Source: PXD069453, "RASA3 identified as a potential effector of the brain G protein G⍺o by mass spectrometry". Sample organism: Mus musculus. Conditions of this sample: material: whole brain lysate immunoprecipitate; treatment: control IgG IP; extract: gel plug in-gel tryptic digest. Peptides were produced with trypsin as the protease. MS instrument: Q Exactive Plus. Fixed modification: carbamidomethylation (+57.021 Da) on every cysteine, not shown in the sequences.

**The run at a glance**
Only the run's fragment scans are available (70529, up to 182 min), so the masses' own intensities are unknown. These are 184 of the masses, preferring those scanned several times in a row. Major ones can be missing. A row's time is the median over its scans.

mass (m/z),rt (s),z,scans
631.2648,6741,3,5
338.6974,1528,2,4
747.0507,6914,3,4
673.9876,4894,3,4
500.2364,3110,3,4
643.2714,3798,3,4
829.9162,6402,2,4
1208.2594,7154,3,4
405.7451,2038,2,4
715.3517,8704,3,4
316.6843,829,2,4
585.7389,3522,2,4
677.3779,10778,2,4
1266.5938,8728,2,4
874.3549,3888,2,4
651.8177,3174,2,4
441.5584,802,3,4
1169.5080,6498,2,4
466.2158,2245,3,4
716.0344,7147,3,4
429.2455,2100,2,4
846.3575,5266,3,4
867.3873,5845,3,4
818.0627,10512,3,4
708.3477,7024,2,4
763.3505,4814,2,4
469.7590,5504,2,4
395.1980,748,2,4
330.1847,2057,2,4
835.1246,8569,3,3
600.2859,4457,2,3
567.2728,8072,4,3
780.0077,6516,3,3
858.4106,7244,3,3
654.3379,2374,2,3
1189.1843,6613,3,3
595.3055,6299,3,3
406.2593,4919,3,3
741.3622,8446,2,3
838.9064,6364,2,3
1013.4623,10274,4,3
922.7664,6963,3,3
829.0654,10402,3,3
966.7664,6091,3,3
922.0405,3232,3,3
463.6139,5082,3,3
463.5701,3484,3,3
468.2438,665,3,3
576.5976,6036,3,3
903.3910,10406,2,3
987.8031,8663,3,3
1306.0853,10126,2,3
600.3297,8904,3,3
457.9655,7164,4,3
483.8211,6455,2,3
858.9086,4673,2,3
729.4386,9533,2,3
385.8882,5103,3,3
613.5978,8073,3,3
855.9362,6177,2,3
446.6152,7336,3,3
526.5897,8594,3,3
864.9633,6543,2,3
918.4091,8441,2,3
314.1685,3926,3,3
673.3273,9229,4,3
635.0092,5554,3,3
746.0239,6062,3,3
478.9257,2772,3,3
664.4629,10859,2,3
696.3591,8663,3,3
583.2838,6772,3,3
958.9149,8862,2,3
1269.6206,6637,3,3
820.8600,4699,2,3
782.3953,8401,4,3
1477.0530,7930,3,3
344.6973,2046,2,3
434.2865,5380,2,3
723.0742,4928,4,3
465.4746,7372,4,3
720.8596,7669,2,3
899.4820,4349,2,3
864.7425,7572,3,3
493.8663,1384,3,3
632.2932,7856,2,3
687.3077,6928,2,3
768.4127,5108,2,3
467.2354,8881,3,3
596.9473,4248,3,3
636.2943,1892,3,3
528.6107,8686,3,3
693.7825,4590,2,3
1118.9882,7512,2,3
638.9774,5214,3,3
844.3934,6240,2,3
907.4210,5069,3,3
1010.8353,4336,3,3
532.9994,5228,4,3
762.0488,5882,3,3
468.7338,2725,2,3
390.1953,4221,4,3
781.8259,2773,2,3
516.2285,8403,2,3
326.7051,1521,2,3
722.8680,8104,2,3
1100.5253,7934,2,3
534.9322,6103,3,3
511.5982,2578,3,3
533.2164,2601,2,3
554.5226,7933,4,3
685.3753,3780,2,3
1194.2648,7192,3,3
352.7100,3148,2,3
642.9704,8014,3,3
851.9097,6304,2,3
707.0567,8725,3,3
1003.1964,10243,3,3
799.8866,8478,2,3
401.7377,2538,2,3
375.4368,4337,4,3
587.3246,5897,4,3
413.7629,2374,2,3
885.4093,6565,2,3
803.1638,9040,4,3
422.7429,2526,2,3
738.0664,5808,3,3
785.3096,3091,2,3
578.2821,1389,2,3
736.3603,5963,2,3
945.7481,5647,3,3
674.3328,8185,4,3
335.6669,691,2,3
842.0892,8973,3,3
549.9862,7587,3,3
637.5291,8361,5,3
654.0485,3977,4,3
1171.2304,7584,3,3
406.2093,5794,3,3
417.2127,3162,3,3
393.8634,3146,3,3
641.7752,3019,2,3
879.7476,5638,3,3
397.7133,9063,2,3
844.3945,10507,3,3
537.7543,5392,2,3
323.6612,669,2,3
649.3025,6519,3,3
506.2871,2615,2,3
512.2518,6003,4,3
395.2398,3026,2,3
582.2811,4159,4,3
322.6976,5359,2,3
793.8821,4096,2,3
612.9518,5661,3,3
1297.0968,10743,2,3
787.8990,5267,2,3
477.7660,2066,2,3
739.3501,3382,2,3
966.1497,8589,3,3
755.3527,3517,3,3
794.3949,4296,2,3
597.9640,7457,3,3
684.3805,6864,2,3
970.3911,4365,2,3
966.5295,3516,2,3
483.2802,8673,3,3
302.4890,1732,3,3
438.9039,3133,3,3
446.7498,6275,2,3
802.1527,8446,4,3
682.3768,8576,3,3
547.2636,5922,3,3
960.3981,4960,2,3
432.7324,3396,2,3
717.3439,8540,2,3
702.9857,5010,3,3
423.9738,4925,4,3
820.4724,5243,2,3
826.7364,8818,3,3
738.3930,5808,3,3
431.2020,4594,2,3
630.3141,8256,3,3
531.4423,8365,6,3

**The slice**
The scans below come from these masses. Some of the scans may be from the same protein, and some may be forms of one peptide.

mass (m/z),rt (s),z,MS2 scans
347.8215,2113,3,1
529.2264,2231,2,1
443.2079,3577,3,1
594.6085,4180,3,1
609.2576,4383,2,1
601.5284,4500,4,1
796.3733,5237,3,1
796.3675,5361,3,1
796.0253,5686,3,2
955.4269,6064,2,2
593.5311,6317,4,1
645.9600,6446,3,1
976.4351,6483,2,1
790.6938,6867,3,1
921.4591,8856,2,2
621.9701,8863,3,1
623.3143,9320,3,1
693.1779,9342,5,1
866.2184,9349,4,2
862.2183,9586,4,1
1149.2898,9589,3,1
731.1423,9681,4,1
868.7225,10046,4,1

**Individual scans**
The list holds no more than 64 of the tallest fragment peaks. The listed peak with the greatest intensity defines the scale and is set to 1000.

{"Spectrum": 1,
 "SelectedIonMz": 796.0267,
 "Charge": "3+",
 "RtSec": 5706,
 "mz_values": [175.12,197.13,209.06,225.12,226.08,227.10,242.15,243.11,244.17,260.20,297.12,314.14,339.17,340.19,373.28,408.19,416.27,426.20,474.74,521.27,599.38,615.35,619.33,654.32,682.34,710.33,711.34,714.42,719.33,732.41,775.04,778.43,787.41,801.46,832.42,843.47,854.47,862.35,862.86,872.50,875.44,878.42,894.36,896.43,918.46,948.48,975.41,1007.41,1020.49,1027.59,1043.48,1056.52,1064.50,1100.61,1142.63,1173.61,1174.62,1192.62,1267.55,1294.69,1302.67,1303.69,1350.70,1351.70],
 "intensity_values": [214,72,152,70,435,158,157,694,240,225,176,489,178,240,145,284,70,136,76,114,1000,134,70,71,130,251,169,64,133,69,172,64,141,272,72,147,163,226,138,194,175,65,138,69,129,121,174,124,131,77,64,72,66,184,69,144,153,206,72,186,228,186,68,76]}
Candidates:
* [Gln->pyro-Glu]-QLNSFHSVM[Oxidation]CQHGM[Oxidation]DPELIK 90%
Annotated peaks:
599.38  y5
408.19  b4-18
710.33  b6
340.19  internal PEL
260.20  y2
339.17  b3
854.47  y8-64
373.28  y3
894.36  b15^2
426.20  b4
682.34  a6
918.46  y8
1007.41  b17^2
1267.55  b11-64
197.13  a2
225.12  b2
896.43  b8
878.42  b8-18

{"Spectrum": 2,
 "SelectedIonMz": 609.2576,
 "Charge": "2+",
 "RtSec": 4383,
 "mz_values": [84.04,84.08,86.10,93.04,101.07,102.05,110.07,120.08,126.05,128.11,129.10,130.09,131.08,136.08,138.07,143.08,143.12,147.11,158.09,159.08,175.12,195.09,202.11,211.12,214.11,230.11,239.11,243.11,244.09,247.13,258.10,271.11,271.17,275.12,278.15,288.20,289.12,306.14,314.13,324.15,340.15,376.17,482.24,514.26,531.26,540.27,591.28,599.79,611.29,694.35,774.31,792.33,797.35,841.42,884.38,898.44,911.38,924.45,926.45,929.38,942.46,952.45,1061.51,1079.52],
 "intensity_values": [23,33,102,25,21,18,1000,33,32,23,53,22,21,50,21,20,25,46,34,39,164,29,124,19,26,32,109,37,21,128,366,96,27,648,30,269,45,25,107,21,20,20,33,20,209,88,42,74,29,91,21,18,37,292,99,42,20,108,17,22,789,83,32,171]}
Candidates:
* [Acetyl]-QYSGEEGFMK 40%
Annotated peaks:
884.38  y8
129.10  y1-18
136.08  immonium Y
147.11  y1
797.35  y7
120.08  immonium F
84.08  immonium K-17
482.24  y4
278.15  y2
611.29  y5
306.14  y5^2
84.04  immonium E-18
130.09  y1-17
101.07  immonium Q
143.08  a1
102.05  immonium E

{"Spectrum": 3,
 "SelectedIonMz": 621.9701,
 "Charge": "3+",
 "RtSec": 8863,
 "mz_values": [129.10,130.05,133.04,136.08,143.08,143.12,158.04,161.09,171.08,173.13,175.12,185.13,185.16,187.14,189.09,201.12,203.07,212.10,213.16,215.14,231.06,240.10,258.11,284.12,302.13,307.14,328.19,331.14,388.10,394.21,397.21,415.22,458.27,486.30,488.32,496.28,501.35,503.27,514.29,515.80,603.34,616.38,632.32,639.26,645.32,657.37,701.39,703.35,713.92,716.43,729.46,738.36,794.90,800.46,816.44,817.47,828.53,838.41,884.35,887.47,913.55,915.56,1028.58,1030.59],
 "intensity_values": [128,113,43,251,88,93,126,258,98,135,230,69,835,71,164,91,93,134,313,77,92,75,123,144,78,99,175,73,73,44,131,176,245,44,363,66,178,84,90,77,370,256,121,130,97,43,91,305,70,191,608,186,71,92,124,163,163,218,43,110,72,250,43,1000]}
Candidates:
* TSSIADEGTYTLDSILR with a sodium ion in place of a proton (+21.982 Da); the site is not settled 90%
Annotated peaks:
603.34  y5
488.32  y4
161.09  a2
136.08  immonium Y
175.12  y1
838.41  y15^2
716.43  y6
738.36  y13^2
189.09  b2
817.47  y7
258.11  b3-18
171.08  b2-18
645.32  y11^2
800.46  y7-17
794.90  y14^2
884.35  b9

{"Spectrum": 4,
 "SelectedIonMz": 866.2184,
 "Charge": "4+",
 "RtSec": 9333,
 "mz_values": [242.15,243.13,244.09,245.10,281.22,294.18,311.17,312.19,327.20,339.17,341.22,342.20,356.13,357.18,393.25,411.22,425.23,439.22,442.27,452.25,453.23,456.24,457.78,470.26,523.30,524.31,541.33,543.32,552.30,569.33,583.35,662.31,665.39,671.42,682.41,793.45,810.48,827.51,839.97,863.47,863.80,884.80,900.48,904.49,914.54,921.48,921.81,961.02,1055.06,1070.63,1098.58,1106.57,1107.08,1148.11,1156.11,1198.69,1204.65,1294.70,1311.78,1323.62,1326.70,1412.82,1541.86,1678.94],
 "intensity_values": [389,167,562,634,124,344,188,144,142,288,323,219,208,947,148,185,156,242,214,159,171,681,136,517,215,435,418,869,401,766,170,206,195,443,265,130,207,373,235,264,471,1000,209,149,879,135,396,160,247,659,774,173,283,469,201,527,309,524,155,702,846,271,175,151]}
Candidates:
* VLENILQPM[Oxidation]IVSGMLEHETIQGVSGVKPTGLR 98%
Annotated peaks:
884.80  y25^3
357.18  internal LEN
914.54  y9
543.32  y5
1326.70  y25^2
1098.58  y21^2
569.33  b5
456.24  b4
1070.63  y11
245.10  internal PM[Oxidation]
244.09  internal EN
1198.69  y12
1294.70  y25-64^2
470.26  internal LENI
1148.11  y22^2
671.42  y6
541.33  a5
552.30  b5-17
242.15  internal LQ
827.51  y8
341.22  internal NIL
1204.65  y23^2
339.17  internal LEN-18
1412.82  y14
682.41  b6
1055.06  y20^2
439.22  b4-17
839.97  y16^2
342.20  b3
810.48  b7
665.39  b6-17
1541.86  y15
243.13  internal LE
961.02  y18^2
1311.78  y13
1678.94  y16
904.49  y17^2
327.20  internal KPT
457.78  y9^2
793.45  b7-17

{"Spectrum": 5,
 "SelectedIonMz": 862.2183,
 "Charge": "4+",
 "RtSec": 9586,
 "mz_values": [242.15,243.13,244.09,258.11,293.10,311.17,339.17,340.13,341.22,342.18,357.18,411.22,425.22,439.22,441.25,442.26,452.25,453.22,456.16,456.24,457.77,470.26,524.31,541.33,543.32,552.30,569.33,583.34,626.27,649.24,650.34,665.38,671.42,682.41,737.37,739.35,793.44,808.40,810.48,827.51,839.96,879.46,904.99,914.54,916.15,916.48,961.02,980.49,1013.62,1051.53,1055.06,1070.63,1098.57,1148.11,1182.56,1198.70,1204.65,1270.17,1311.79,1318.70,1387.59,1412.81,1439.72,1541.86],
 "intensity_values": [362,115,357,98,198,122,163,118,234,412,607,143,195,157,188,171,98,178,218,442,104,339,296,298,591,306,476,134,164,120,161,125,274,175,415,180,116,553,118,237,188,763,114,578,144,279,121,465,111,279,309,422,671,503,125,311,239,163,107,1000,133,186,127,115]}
Relative to scan 4, the neutral mass is about 16.00 Da lighter. Recurring here: scan 4's y14, y15, y16^2, y18^2, y20^2, y21^2, y22^2 and y23^2. Shifted by that mass, divided by the ion's charge: that scan's y25^2 to 1318.70.
Candidates:
* VLENILQPMIVSGMLEHETIQGVSGVKPTGLR 99%
Annotated peaks:
1318.70  y25^2
1098.57  y21^2
357.18  internal LEN
543.32  y5
914.54  y9
1148.11  y22^2
569.33  b5
456.24  b4
1070.63  y11
242.15  internal LQ
244.09  internal EN
470.26  internal LENI
1198.70  y12
1055.06  y20^2
552.30  b5-17
541.33  a5
671.42  y6
1204.65  y23^2
827.51  y8
341.22  internal NIL
839.96  y16^2
441.25  internal PMIV
1412.81  y14
682.41  b6
1270.17  y24^2
339.17  internal LEN-18
439.22  b4-17
665.38  b6-17
961.02  y18^2
810.48  b7
793.44  b7-17
243.13  internal LE
1541.86  y15
1013.62  y10
457.77  y9^2

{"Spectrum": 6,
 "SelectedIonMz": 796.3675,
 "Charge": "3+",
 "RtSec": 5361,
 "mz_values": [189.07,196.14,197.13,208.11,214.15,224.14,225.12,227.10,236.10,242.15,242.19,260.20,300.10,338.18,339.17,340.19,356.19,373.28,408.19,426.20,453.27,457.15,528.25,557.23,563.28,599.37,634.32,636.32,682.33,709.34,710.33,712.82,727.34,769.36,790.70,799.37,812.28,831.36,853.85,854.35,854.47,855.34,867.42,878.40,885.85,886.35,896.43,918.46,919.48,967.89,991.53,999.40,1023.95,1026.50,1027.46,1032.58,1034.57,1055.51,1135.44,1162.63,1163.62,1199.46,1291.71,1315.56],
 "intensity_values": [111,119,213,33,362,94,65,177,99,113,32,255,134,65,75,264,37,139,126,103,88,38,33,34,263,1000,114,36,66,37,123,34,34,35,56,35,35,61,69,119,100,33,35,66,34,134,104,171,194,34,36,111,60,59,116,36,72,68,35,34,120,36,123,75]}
Relative to scan 1, this peptide measures about 1.02 Da heavier. Recurring here: scan 1's y2, y3, y5 and y8.
Candidates:
* QLNSFHSVMCQHGM[Oxidation]DPELIK 90%
Annotated peaks:
599.37  y5
214.15  a2
340.19  internal PEL
260.20  y2
227.10  internal PE
918.46  y8
373.28  y3
886.35  b15-17^2
710.33  b6-17
1027.46  b9-17
242.15  b2
999.40  b17-17^2
896.43  b8-17
426.20  b4-17
224.14  b2-18
453.27  internal PELI
339.17  b3-17
1315.56  b11-17
1055.51  y9
338.18  b3-18
225.12  b2-17
790.70  precursor-17^3
457.15  internal HGM[Oxidation]D
709.34  b6-18
356.19  b3
727.34  b6
885.85  b15-18^2
528.25  y9^2
242.19  y2-18

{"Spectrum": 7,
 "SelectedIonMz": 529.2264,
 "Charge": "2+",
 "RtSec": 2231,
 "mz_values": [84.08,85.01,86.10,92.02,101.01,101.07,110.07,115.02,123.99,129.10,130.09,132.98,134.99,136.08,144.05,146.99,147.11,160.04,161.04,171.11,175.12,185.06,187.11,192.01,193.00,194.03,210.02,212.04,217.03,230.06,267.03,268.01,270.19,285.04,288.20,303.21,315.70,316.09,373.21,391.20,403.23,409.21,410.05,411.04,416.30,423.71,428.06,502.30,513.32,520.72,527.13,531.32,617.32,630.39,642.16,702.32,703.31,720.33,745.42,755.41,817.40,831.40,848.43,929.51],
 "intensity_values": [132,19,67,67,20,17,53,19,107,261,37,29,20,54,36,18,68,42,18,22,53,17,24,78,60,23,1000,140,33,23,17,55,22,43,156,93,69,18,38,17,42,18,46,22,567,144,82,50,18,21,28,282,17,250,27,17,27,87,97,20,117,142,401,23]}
Candidates:
* KDM[Oxidation]CSWSK 60%
Annotated peaks:
129.10  y1-18
84.08  immonium K-17
147.11  y1
130.09  y1-17
520.72  precursor-17^2

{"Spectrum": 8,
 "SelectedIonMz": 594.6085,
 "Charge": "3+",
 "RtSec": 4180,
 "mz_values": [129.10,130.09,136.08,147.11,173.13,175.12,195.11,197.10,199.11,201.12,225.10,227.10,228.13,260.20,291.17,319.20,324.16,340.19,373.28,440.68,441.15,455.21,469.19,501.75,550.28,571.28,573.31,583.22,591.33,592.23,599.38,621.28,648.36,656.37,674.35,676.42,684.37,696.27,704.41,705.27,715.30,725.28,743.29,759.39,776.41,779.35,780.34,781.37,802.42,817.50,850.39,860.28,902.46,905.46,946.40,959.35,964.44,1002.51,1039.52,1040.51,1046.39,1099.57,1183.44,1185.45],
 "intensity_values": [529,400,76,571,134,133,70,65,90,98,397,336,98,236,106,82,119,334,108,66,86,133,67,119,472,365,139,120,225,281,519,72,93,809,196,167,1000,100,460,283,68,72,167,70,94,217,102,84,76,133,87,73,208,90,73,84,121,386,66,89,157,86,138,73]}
Compared with scan 6, the neutral mass is about 605.28 Da lighter. Recurring here: that scan's y2, y3 and y5.
Candidates:
* HSVMCQHGMDPELIK 99%
Annotated peaks:
147.11  y1
129.10  y1-18
599.38  y5
130.09  y1-17
225.10  b2
340.19  internal PEL
705.27  b12^2
592.23  b10^2
260.20  y2
902.46  y8
743.29  b6
1183.44  b10
455.21  b4
583.22  b10-18^2
324.16  b3
373.28  y3
696.27  b12-18^2
441.15  internal HGMD
725.28  b6-18
715.30  a6
469.19  b8^2
440.68  b7^2
1039.52  y9
197.10  a2

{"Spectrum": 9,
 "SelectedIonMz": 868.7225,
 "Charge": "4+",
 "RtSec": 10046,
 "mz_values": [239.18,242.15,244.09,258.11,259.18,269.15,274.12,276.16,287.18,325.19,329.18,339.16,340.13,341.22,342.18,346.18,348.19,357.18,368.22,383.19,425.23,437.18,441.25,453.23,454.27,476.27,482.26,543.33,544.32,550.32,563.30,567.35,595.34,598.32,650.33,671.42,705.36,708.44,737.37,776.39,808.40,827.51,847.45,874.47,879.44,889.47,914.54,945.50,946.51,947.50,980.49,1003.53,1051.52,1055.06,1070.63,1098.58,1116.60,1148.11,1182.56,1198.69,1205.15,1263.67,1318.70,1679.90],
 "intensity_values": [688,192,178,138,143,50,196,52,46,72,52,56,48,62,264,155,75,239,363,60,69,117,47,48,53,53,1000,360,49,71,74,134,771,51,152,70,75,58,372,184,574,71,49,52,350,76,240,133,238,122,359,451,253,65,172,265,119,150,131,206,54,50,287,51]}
Candidates:
* [Delta:H(2)C(2)]-VLENILQPMIVSGMLEHETIQGVSGVKPTGLR 40%
Annotated peaks:
482.26  b4
595.34  b5
239.18  b2
368.22  b3
543.33  y5
1318.70  y25^2
1098.58  y21^2
342.18  internal PMI
914.54  y9
357.18  internal LEN
1198.69  y12
242.15  internal LQ
244.09  internal EN
1070.63  y11
1148.11  y22^2
567.35  a5
827.51  y8
671.42  y6
1055.06  y20^2
341.22  internal NIL
708.44  b6
339.16  internal LEN-18
454.27  a4
441.25  internal PMIV

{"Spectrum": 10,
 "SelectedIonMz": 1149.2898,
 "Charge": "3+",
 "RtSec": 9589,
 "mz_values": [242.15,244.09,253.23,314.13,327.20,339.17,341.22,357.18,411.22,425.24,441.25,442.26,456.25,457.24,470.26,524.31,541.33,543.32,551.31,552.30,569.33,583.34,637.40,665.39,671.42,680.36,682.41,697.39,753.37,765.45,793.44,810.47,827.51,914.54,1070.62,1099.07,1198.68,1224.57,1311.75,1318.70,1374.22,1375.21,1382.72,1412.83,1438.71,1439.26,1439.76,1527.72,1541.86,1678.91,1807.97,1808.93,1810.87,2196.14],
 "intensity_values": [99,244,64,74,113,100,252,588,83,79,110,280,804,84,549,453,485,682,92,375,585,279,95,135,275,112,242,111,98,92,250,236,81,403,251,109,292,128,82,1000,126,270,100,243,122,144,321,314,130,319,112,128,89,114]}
The same neutral mass as scan 5, in a different charge state and at about the same time. Recurring here: that scan's y6, y8, y9, y11, y12, y14, y15 and y25^2.
Candidates:
* VLENILQPMIVSGMLEHETIQGVSGVKPTGLR 90%
Annotated peaks:
1318.70  y25^2
456.25  b4
543.32  y5
357.18  internal LEN
569.33  b5
470.26  internal LENI
541.33  a5
914.54  y9
552.30  b5-17
1439.76  y27^2 iso1
1678.91  y16
1198.68  y12
671.42  y6
341.22  internal NIL
1070.62  y11
793.44  b7-17
244.09  internal EN
1412.83  y14
682.41  b6
810.47  b7
1439.26  y27^2
665.39  b6-17
1541.86  y15
1374.22  y26-17^2
2196.14  y21
327.20  internal KPT
1807.97  y17
441.25  internal PMIV
1382.72  y26^2
339.17  internal LEN-18
242.15  internal LQ
551.31  b5-18
827.51  y8

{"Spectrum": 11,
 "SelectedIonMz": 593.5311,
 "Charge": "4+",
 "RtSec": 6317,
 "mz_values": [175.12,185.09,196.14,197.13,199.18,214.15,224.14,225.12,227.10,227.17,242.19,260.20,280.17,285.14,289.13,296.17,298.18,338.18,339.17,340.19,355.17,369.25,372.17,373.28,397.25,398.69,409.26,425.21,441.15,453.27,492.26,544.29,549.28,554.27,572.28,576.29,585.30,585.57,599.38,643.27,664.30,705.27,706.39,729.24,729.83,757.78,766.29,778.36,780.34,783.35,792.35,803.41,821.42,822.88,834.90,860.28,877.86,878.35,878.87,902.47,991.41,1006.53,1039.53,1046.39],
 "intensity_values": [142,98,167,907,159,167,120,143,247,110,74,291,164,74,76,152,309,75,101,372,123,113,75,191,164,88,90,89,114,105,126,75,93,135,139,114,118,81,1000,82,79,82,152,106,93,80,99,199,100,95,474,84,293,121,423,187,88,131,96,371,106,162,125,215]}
Relative to scan 6, this peptide measures about 15.99 Da lighter. Shared peaks include that scan's y2, y3 and y5. Moved by the same mass: scan 6's y8 to 902.47, y9 to 1039.53.
Candidates:
* QLNSFHSVMCQHGMDPELIK 90%
Annotated peaks:
599.38  y5
340.19  internal PEL
902.47  y8
260.20  y2
373.28  y3
214.15  a2
225.12  b2-17
572.28  b5-18
878.35  b15-17^2
1039.53  y9
355.17  b6-18^2
822.88  y14^2
224.14  b2-18
991.41  b17-17^2
453.27  internal PELI
339.17  b3-17
729.83  y12^2
425.21  b4-18
398.69  b7-18^2
877.86  b15-18^2
664.30  y11^2
372.17  internal SFH
338.18  b3-18
242.19  y2-18

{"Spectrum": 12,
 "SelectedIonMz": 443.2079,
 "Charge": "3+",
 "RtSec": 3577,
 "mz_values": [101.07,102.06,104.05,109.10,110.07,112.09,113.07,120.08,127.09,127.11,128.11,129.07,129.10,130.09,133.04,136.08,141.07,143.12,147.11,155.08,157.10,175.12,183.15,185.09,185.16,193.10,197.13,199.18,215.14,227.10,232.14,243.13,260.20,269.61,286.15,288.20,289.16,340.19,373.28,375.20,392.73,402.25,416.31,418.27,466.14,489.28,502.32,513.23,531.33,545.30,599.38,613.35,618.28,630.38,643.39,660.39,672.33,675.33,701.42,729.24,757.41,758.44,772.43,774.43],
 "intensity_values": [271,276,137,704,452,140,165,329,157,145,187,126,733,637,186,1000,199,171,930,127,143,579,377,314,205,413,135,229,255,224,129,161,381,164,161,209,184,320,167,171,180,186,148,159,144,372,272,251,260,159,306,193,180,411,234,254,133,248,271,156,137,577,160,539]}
Compared with scan 8, the neutral mass is about 454.20 Da lighter. Recurring here: scan 8's y1, y2, y3 and y5. Moved by the same mass: scan 8's b10 to 729.24 (b6 here).
Candidates:
* CQHGMDPELIK 99%
Annotated peaks:
147.11  y1
129.10  y1-18
130.09  y1-17
110.07  immonium H
260.20  y2
340.19  internal PEL
599.38  y5
102.06  immonium E
502.32  y4
101.07  immonium Q
133.04  a1
373.28  y3
729.24  b6
466.14  b4-17
104.05  immonium M

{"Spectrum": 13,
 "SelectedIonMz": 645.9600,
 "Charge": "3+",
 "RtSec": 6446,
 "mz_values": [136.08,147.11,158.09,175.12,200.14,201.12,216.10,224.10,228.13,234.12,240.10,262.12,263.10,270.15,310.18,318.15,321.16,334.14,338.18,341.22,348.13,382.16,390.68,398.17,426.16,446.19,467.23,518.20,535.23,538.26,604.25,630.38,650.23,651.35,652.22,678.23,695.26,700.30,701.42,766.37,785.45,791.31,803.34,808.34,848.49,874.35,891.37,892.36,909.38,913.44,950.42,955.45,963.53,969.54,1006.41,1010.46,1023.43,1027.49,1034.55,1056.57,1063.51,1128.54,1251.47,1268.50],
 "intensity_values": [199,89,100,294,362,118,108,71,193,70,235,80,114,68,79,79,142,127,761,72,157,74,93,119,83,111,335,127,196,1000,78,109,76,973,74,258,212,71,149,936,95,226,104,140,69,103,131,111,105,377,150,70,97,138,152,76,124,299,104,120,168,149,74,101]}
Candidates:
* [Delta:H(2)C(2)]-QNEHCLTNFDLAEYR 80%
Annotated peaks:
538.26  y4
651.35  y5
766.37  y6
338.18  y2
913.44  y7
467.23  y3
1027.49  y8
175.12  y1
678.23  b5-17
791.31  b6-17
695.26  b5
136.08  immonium Y
535.23  b4
348.13  b5^2
1006.41  b8-17
1128.54  y9
321.16  y2-17
808.34  b6
891.37  b7-18
518.20  b4-17
1023.43  b8
398.17  b3
263.10  internal FD
446.19  b7-18^2
892.36  b7-17
216.10  internal TN
909.38  b7
1268.50  b10-17
158.09  y1-17
262.12  internal NF
1010.46  y8-17
234.12  internal NF-28

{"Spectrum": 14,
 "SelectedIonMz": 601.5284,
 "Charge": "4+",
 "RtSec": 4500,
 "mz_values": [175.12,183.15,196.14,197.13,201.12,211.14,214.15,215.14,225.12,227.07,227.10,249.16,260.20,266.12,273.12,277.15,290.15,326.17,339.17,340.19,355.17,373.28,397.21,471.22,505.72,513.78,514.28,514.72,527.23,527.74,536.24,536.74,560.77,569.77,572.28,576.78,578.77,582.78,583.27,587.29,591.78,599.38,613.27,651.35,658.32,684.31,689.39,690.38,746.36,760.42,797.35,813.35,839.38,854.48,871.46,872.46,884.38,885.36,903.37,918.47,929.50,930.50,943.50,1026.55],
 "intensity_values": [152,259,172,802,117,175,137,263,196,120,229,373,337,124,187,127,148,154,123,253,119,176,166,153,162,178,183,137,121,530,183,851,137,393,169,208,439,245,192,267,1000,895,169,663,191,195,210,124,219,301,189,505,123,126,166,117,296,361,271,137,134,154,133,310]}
Against scan 6, the neutral mass is about 16.00 Da heavier. Shared peaks include scan 6's y2, y3, y5 and y8.
Candidates:
* QLNSFHSVM[Oxidation]CQHGM[Oxidation]DPELIK 60%
Annotated peaks:
599.38  y5
260.20  y2
225.12  b2-17
797.35  b7-17
373.28  y3
572.28  b5-18
918.47  y8
214.15  a2
339.17  b3-17
355.17  b6-18^2

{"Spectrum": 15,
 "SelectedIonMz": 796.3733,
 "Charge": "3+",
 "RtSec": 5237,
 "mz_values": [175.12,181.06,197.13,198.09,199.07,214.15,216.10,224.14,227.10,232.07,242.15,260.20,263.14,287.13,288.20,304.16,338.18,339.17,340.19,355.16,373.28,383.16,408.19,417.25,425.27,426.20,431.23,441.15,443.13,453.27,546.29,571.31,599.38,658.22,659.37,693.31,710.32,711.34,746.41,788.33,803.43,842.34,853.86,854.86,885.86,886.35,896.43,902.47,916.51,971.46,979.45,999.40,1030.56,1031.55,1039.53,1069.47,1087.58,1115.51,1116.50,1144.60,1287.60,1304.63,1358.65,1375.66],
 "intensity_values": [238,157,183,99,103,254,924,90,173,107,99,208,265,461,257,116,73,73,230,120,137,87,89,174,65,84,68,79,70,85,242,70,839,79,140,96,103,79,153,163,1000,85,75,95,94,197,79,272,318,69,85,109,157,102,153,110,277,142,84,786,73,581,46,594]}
The same precursor as scan 6, but 2 min earlier. A modification may sit on another residue here, which would move the fragments between the two sites. Recurring here: that scan's b2, y2, y3 and y5.
Candidates:
* QLNSFHSVM[Oxidation]CQHGMDPELIK 90%
Annotated peaks:
599.38  y5
902.47  y8
214.15  a2
340.19  internal PEL
260.20  y2
886.35  b15-17^2
1039.53  y9
373.28  y3
999.40  b17-17^2
710.32  b6-17
242.15  b2
885.86  b15-18^2
224.14  b2-18
453.27  internal PELI
426.20  b4-17
441.15  internal HGMD
896.43  b8-17
339.17  b3-17
338.18  b3-18

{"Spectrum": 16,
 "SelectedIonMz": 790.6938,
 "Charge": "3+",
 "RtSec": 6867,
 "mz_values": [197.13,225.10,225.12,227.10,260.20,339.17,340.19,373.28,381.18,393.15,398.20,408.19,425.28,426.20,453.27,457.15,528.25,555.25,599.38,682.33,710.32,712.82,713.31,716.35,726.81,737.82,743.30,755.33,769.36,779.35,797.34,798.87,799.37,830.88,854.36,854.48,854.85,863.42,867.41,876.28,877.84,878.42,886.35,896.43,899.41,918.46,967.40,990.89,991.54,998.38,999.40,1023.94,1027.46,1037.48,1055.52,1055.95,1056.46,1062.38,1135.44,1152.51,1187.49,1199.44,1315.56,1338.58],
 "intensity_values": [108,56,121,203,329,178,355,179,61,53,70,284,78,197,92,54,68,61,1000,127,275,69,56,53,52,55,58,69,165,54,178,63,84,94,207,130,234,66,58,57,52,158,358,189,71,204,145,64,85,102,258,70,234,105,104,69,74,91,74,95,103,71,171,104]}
Against scan 1, the neutral mass is about 16.00 Da lighter. Recurring here: that scan's b3, b4, b6, b8, y2, y3, y5 and y8. Shifted by that mass, divided by the ion's charge: that scan's b15^2 to 886.35, b17^2 to 999.40.
Candidates:
* [Gln->pyro-Glu]-QLNSFHSVMCQHGM[Oxidation]DPELIK 99%
Annotated peaks:
599.38  y5
886.35  b15^2
340.19  internal PEL
260.20  y2
408.19  b4-18
710.32  b6
999.40  b17^2
1027.46  b9
918.46  y8
227.10  internal PE
426.20  b4
896.43  b8
373.28  y3
339.17  b3
1315.56  b11
769.36  precursor-64^3
878.42  b8-18
682.33  a6
225.12  b2
197.13  a2
1055.52  y9
1187.49  b10
830.88  y14^2
453.27  internal PELI
799.37  y14-64^2 iso1
899.41  y15^2
398.20  a4
755.33  b13^2
1055.95  b18^2
990.89  b17-17^2
798.87  y14-64^2
555.25  b5-18
867.41  y15-64^2
225.10  internal HS
737.82  y12^2
779.35  b7-18
457.15  internal HGM[Oxidation]D
726.81  b12^2
877.84  b15-17^2

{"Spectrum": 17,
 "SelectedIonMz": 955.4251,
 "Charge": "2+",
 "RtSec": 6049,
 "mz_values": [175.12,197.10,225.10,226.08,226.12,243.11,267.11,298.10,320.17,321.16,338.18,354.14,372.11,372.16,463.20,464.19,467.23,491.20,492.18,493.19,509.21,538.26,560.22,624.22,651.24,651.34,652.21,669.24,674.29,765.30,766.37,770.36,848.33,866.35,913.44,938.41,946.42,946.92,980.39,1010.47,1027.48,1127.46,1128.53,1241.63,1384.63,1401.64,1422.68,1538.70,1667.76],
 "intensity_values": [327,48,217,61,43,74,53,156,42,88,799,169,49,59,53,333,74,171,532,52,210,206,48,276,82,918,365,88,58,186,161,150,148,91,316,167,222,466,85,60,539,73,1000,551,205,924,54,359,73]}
Candidates:
* QNEHCLTNFDLAEYR 99%
Annotated peaks:
1128.53  y9
1401.64  y11
651.34  y5
338.18  y2
1241.63  y10
1027.48  y8
492.18  b4-17
946.92  precursor-17^2
652.21  b5-17
1538.70  y12
175.12  y1
913.44  y7
946.42  precursor-18^2
225.10  b2-18
509.21  b4
538.26  y4
1384.63  y11-17
765.30  b6-17
491.20  b4-18
354.14  b3-18
766.37  y6
298.10  internal HC
866.35  b7-17
669.24  b5
321.16  y2-17
980.39  b8-17
467.23  y3
243.11  b2
1667.76  y13
1127.46  b9-17
226.08  b2-17
1010.47  y8-17
372.16  b3
267.11  internal EH
320.17  y2-18

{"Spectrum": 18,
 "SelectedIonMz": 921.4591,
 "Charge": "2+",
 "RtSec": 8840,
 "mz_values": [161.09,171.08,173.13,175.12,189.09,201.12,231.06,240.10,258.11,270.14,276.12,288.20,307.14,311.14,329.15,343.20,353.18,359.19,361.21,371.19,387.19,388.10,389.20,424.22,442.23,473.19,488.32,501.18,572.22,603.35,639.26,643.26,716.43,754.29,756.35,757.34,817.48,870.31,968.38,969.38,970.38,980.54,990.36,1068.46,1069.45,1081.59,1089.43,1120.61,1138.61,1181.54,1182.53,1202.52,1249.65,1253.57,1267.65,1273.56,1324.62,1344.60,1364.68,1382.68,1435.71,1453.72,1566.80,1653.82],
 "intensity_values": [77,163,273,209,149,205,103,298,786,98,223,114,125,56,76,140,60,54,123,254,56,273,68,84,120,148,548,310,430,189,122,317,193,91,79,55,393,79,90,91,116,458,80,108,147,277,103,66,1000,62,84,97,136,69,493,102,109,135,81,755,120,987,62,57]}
Relative to scan 3, this peptide measures about 21.98 Da lighter. Recurring here: that scan's b2, y1, y4, y5, y6 and y7.
Candidates:
* TSSIADEGTYTLDSILR 99%
Annotated peaks:
1138.61  y10
1453.72  y13
258.11  b3-18
1382.68  y12
488.32  y4
1267.65  y11
980.54  y8
817.48  y7
1081.59  y9
173.13  internal SI-28
371.19  b4-18
276.12  b3
175.12  y1
201.12  internal SI
716.43  y6
603.35  y5
171.08  b2-18
189.09  b2
1249.65  y11-18
361.21  a4
1435.71  y13-18
442.23  b5-18
288.20  y2
1364.68  y12-18
161.09  a2
389.20  b4
1120.61  y10-18
1566.80  y14
1653.82  y15
387.19  internal SIAD
359.19  internal SSIA

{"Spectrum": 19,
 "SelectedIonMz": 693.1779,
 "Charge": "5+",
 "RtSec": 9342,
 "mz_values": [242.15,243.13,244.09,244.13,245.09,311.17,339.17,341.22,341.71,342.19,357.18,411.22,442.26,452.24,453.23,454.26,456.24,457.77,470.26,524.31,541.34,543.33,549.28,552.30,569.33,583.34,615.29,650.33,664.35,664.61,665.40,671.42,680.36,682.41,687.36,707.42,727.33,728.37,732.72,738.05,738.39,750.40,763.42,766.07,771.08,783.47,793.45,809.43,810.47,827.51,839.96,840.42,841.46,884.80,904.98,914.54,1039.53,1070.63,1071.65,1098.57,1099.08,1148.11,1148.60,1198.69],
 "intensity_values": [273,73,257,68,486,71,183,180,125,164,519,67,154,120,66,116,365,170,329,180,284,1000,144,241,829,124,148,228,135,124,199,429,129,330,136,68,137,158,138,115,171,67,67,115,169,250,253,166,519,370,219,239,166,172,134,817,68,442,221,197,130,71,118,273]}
Same neutral mass as scan 4, in a different charge state and at about the same time. Shared peaks include scan 4's y9, y9^2, y11, y12, y16^2, y21^2, y22^2 and y25^3.
Candidates:
* VLENILQPM[Oxidation]IVSGMLEHETIQGVSGVKPTGLR 85%
Annotated peaks:
543.33  y5
569.33  b5
914.54  y9
357.18  internal LEN
810.47  b7
245.09  internal PM[Oxidation]
1070.63  y11
671.42  y6
827.51  y8
456.24  b4
682.41  b6
470.26  internal LENI
541.34  a5
1198.69  y12
242.15  internal LQ
244.09  internal EN
793.45  b7-17
552.30  b5-17
839.96  y16^2
1098.57  y21^2
339.17  internal LEN-18
341.22  internal NIL
884.80  y25^3
457.77  y9^2
732.72  y21^3
1148.60  y22^2 iso1
243.13  internal LE
1148.11  y22^2
244.13  internal VSG

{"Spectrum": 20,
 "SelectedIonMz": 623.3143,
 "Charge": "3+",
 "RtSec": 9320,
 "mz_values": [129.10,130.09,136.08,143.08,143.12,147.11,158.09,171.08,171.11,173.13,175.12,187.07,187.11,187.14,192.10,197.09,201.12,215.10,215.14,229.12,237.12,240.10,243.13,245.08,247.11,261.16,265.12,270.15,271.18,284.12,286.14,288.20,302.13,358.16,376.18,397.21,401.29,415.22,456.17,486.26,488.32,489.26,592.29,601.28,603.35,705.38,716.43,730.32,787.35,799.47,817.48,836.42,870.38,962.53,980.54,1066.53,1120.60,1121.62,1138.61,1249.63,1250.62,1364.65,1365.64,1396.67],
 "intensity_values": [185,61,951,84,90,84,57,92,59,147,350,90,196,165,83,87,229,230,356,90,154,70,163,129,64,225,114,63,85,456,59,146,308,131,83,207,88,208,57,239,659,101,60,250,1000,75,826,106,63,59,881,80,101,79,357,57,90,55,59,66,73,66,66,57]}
Against scan 18, this peptide measures about 26.02 Da heavier. The peaks in common include scan 18's y1, y2, y4, y5, y6, y7, y8 and y10. Moved by the same mass: that scan's b2 to 215.10, b3 to 302.13, b4 to 415.22.
Candidates:
* [Delta:H(2)C(2)]-TSSIADEGTYTLDSILR 85%
Annotated peaks:
603.35  y5
136.08  immonium Y
817.48  y7
716.43  y6
488.32  y4
284.12  b3-18
980.54  y8
215.14  internal TL
175.12  y1
302.13  b3
601.28  b6
486.26  b5
215.10  b2
201.12  internal SI
415.22  b4
397.21  b4-18
187.11  a2
187.14  internal TL-28
237.12  internal TY-28
173.13  internal SI-28
288.20  y2
245.08  internal DE
265.12  internal TY
730.32  b7
870.38  b9-18
1120.60  y10-18
187.07  internal AD
229.12  internal LD
401.29  y3
197.09  b2-18
271.18  y2-17
962.53  y8-18
1250.62  y11-17
1365.64  y12-17
247.11  internal TY-18
787.35  b8
799.47  y7-18
1138.61  y10
158.09  y1-17

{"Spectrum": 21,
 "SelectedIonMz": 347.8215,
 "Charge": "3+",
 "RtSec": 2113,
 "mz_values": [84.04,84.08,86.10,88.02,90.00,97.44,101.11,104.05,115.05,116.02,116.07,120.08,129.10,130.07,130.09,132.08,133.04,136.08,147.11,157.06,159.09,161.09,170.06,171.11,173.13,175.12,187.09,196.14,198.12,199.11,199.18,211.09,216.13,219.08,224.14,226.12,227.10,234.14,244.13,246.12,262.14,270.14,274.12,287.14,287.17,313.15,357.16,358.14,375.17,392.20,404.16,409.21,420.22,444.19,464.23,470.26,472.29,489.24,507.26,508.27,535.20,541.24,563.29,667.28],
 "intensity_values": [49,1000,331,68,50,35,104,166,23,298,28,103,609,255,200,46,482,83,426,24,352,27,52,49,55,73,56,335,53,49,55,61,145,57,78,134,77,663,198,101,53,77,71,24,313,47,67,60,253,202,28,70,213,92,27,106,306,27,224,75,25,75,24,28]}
Candidates:
* KDMCSWSK 99%
Annotated peaks:
84.08  immonium K-17
234.14  y2
129.10  y1-18
133.04  immonium C(cam)
147.11  y1
159.09  immonium W
375.17  b3
507.26  y4
420.22  y3
130.09  y1-17
244.13  b2
104.05  immonium M
216.13  a2
226.12  b2-18
101.11  a1
227.10  b2-17
357.16  b3-18
358.14  b3-17
667.28  y5
489.24  y4-18
535.20  b4

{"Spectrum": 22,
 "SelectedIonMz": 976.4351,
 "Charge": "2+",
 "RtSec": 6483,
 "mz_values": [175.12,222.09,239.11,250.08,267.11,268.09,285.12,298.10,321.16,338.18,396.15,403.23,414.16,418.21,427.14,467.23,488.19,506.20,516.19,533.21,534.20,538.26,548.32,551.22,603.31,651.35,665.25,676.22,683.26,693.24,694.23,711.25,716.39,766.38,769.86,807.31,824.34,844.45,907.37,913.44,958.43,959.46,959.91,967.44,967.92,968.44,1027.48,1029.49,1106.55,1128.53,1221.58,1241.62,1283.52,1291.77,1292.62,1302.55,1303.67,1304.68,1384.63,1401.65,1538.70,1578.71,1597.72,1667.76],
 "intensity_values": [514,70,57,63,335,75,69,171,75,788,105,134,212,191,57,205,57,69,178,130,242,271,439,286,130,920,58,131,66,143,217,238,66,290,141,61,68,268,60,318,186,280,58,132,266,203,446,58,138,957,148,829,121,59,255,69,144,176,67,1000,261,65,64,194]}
Candidates:
* [Acetyl]-QNEHCLTNFDLAEYR 35%
Annotated peaks:
1401.65  y11
1128.53  y9
651.35  y5
1241.62  y10
338.18  y2
175.12  y1
1027.48  y8
267.11  b2-18
913.44  y7
766.38  y6
551.22  b4
538.26  y4
967.92  precursor-17^2
1538.70  y12
534.20  b4-17
711.25  b5
694.23  b5-17
414.16  b3
467.23  y3
1667.76  y13
298.10  internal HC
693.24  b5-18
769.86  y12^2
967.44  precursor-18^2
533.21  b4-18
1283.52  b10-18
396.15  b3-18
268.09  b2-17
321.16  y2-17
285.12  b2
824.34  b6
1384.63  y11-17
807.31  b6-17
907.37  b7-18
427.14  internal EHC

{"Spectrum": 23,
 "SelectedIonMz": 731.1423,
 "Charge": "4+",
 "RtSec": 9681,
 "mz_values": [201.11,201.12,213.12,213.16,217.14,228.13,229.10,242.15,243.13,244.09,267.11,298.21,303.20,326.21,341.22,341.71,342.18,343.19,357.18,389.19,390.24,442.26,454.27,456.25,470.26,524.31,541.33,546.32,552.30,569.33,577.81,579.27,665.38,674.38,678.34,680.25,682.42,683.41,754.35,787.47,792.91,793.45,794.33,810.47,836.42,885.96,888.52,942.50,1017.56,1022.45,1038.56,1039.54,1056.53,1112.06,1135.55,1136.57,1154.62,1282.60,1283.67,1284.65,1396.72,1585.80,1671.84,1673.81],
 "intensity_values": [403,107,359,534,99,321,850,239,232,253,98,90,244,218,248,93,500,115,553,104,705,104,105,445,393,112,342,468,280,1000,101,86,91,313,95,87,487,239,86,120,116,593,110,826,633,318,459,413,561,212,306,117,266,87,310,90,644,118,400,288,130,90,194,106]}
Compared with scan 5, this peptide measures about 524.30 Da lighter. Shared peaks include that scan's b4, b5, b6 and b7. Moved by the same mass: that scan's y8 to 303.20 (y3 here), y9 to 390.24 (y4 here), y11 to 546.32 (y6 here), y12 to 674.38 (y7 here), y14 to 888.52 (y9 here).
Candidates:
* VLENILQPMIVSGMLEHETIQGVSGVK 99%
Annotated peaks:
569.33  b5
229.10  internal PM
810.47  b7
390.24  y4
1154.62  y11
836.42  y16^2
793.45  b7-17
1017.56  y10
357.18  internal LEN
213.16  b2
682.42  b6
546.32  y6
888.52  y9
456.25  b4
942.50  y18^2
201.11  internal PM-28
1283.67  y12
470.26  internal LENI
541.33  a5
228.13  internal NI
885.96  y17^2
674.38  y7
1038.56  b9
552.30  b5-17
1056.53  y20^2
244.09  internal EN
341.22  internal NIL
303.20  y3
242.15  internal LQ
243.13  internal LE
1671.84  y16
787.47  y8
792.91  y15^2
389.19  internal SGML
577.81  y11^2
267.11  internal EH
665.38  b6-17
1112.06  y21-17^2

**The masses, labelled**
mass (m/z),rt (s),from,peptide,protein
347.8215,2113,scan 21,KDMCSWSK,Myo5a
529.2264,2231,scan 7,KDM[Oxidation]CSWSK (uncertain),"Myo5a, if the peptide is right"
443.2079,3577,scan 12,CQHGMDPELIK,Myo5a
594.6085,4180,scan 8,HSVMCQHGMDPELIK,Myo5a
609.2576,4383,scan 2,[Acetyl]-QYSGEEGFMK (only a guess),"Myo5a, if the peptide is right"
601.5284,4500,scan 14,QLNSFHSVM[Oxidation]CQHGM[Oxidation]DPELIK (uncertain),"Myo5a, if the peptide is right"
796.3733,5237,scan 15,QLNSFHSVM[Oxidation]CQHGMDPELIK,Myo5a
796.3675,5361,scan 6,QLNSFHSVMCQHGM[Oxidation]DPELIK,Myo5a
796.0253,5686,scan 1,[Gln->pyro-Glu]-QLNSFHSVM[Oxidation]CQHGM[Oxidation]DPELIK,Myo5a
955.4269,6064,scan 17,QNEHCLTNFDLAEYR,Myo5a
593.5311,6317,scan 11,QLNSFHSVMCQHGMDPELIK,Myo5a
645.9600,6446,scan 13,[Delta:H(2)C(2)]-QNEHCLTNFDLAEYR (uncertain),"Myo5a, if the peptide is right"
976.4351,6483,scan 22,[Acetyl]-QNEHCLTNFDLAEYR (only a guess),"Myo5a, if the peptide is right"
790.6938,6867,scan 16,[Gln->pyro-Glu]-QLNSFHSVMCQHGM[Oxidation]DPELIK,Myo5a
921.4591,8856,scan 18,TSSIADEGTYTLDSILR,Myo5a
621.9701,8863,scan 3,TSSIADEGTYTLDSILR with a sodium ion in place of a proton (+21.982 Da); the site is not settled,Myo5a
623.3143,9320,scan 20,[Delta:H(2)C(2)]-TSSIADEGTYTLDSILR,Myo5a
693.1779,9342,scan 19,VLENILQPM[Oxidation]IVSGMLEHETIQGVSGVKPTGLR,Myo5a
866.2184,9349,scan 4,VLENILQPM[Oxidation]IVSGMLEHETIQGVSGVKPTGLR,Myo5a
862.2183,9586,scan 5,VLENILQPMIVSGMLEHETIQGVSGVKPTGLR,Myo5a
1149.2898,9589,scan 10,VLENILQPMIVSGMLEHETIQGVSGVKPTGLR,Myo5a
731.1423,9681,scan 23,VLENILQPMIVSGMLEHETIQGVSGVK,Myo5a
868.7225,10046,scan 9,[Delta:H(2)C(2)]-VLENILQPMIVSGMLEHETIQGVSGVKPTGLR (only a guess),"Myo5a, if the peptide is right"

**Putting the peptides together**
- Scans 1, 3, 4, 5, 6, 8, 10, 11, 12, 15, 16, 17, 18, 19, 20, 21 and 23: 8 peptides of Unconventional myosin-Va (Myo5a, Q99104). These scans cover residues 1583-1597, 1614-1645, 1648-1684 and 1706-1713 of its 1853 residues. Scans 2, 7, 9, 13, 14 and 22 may belong here too.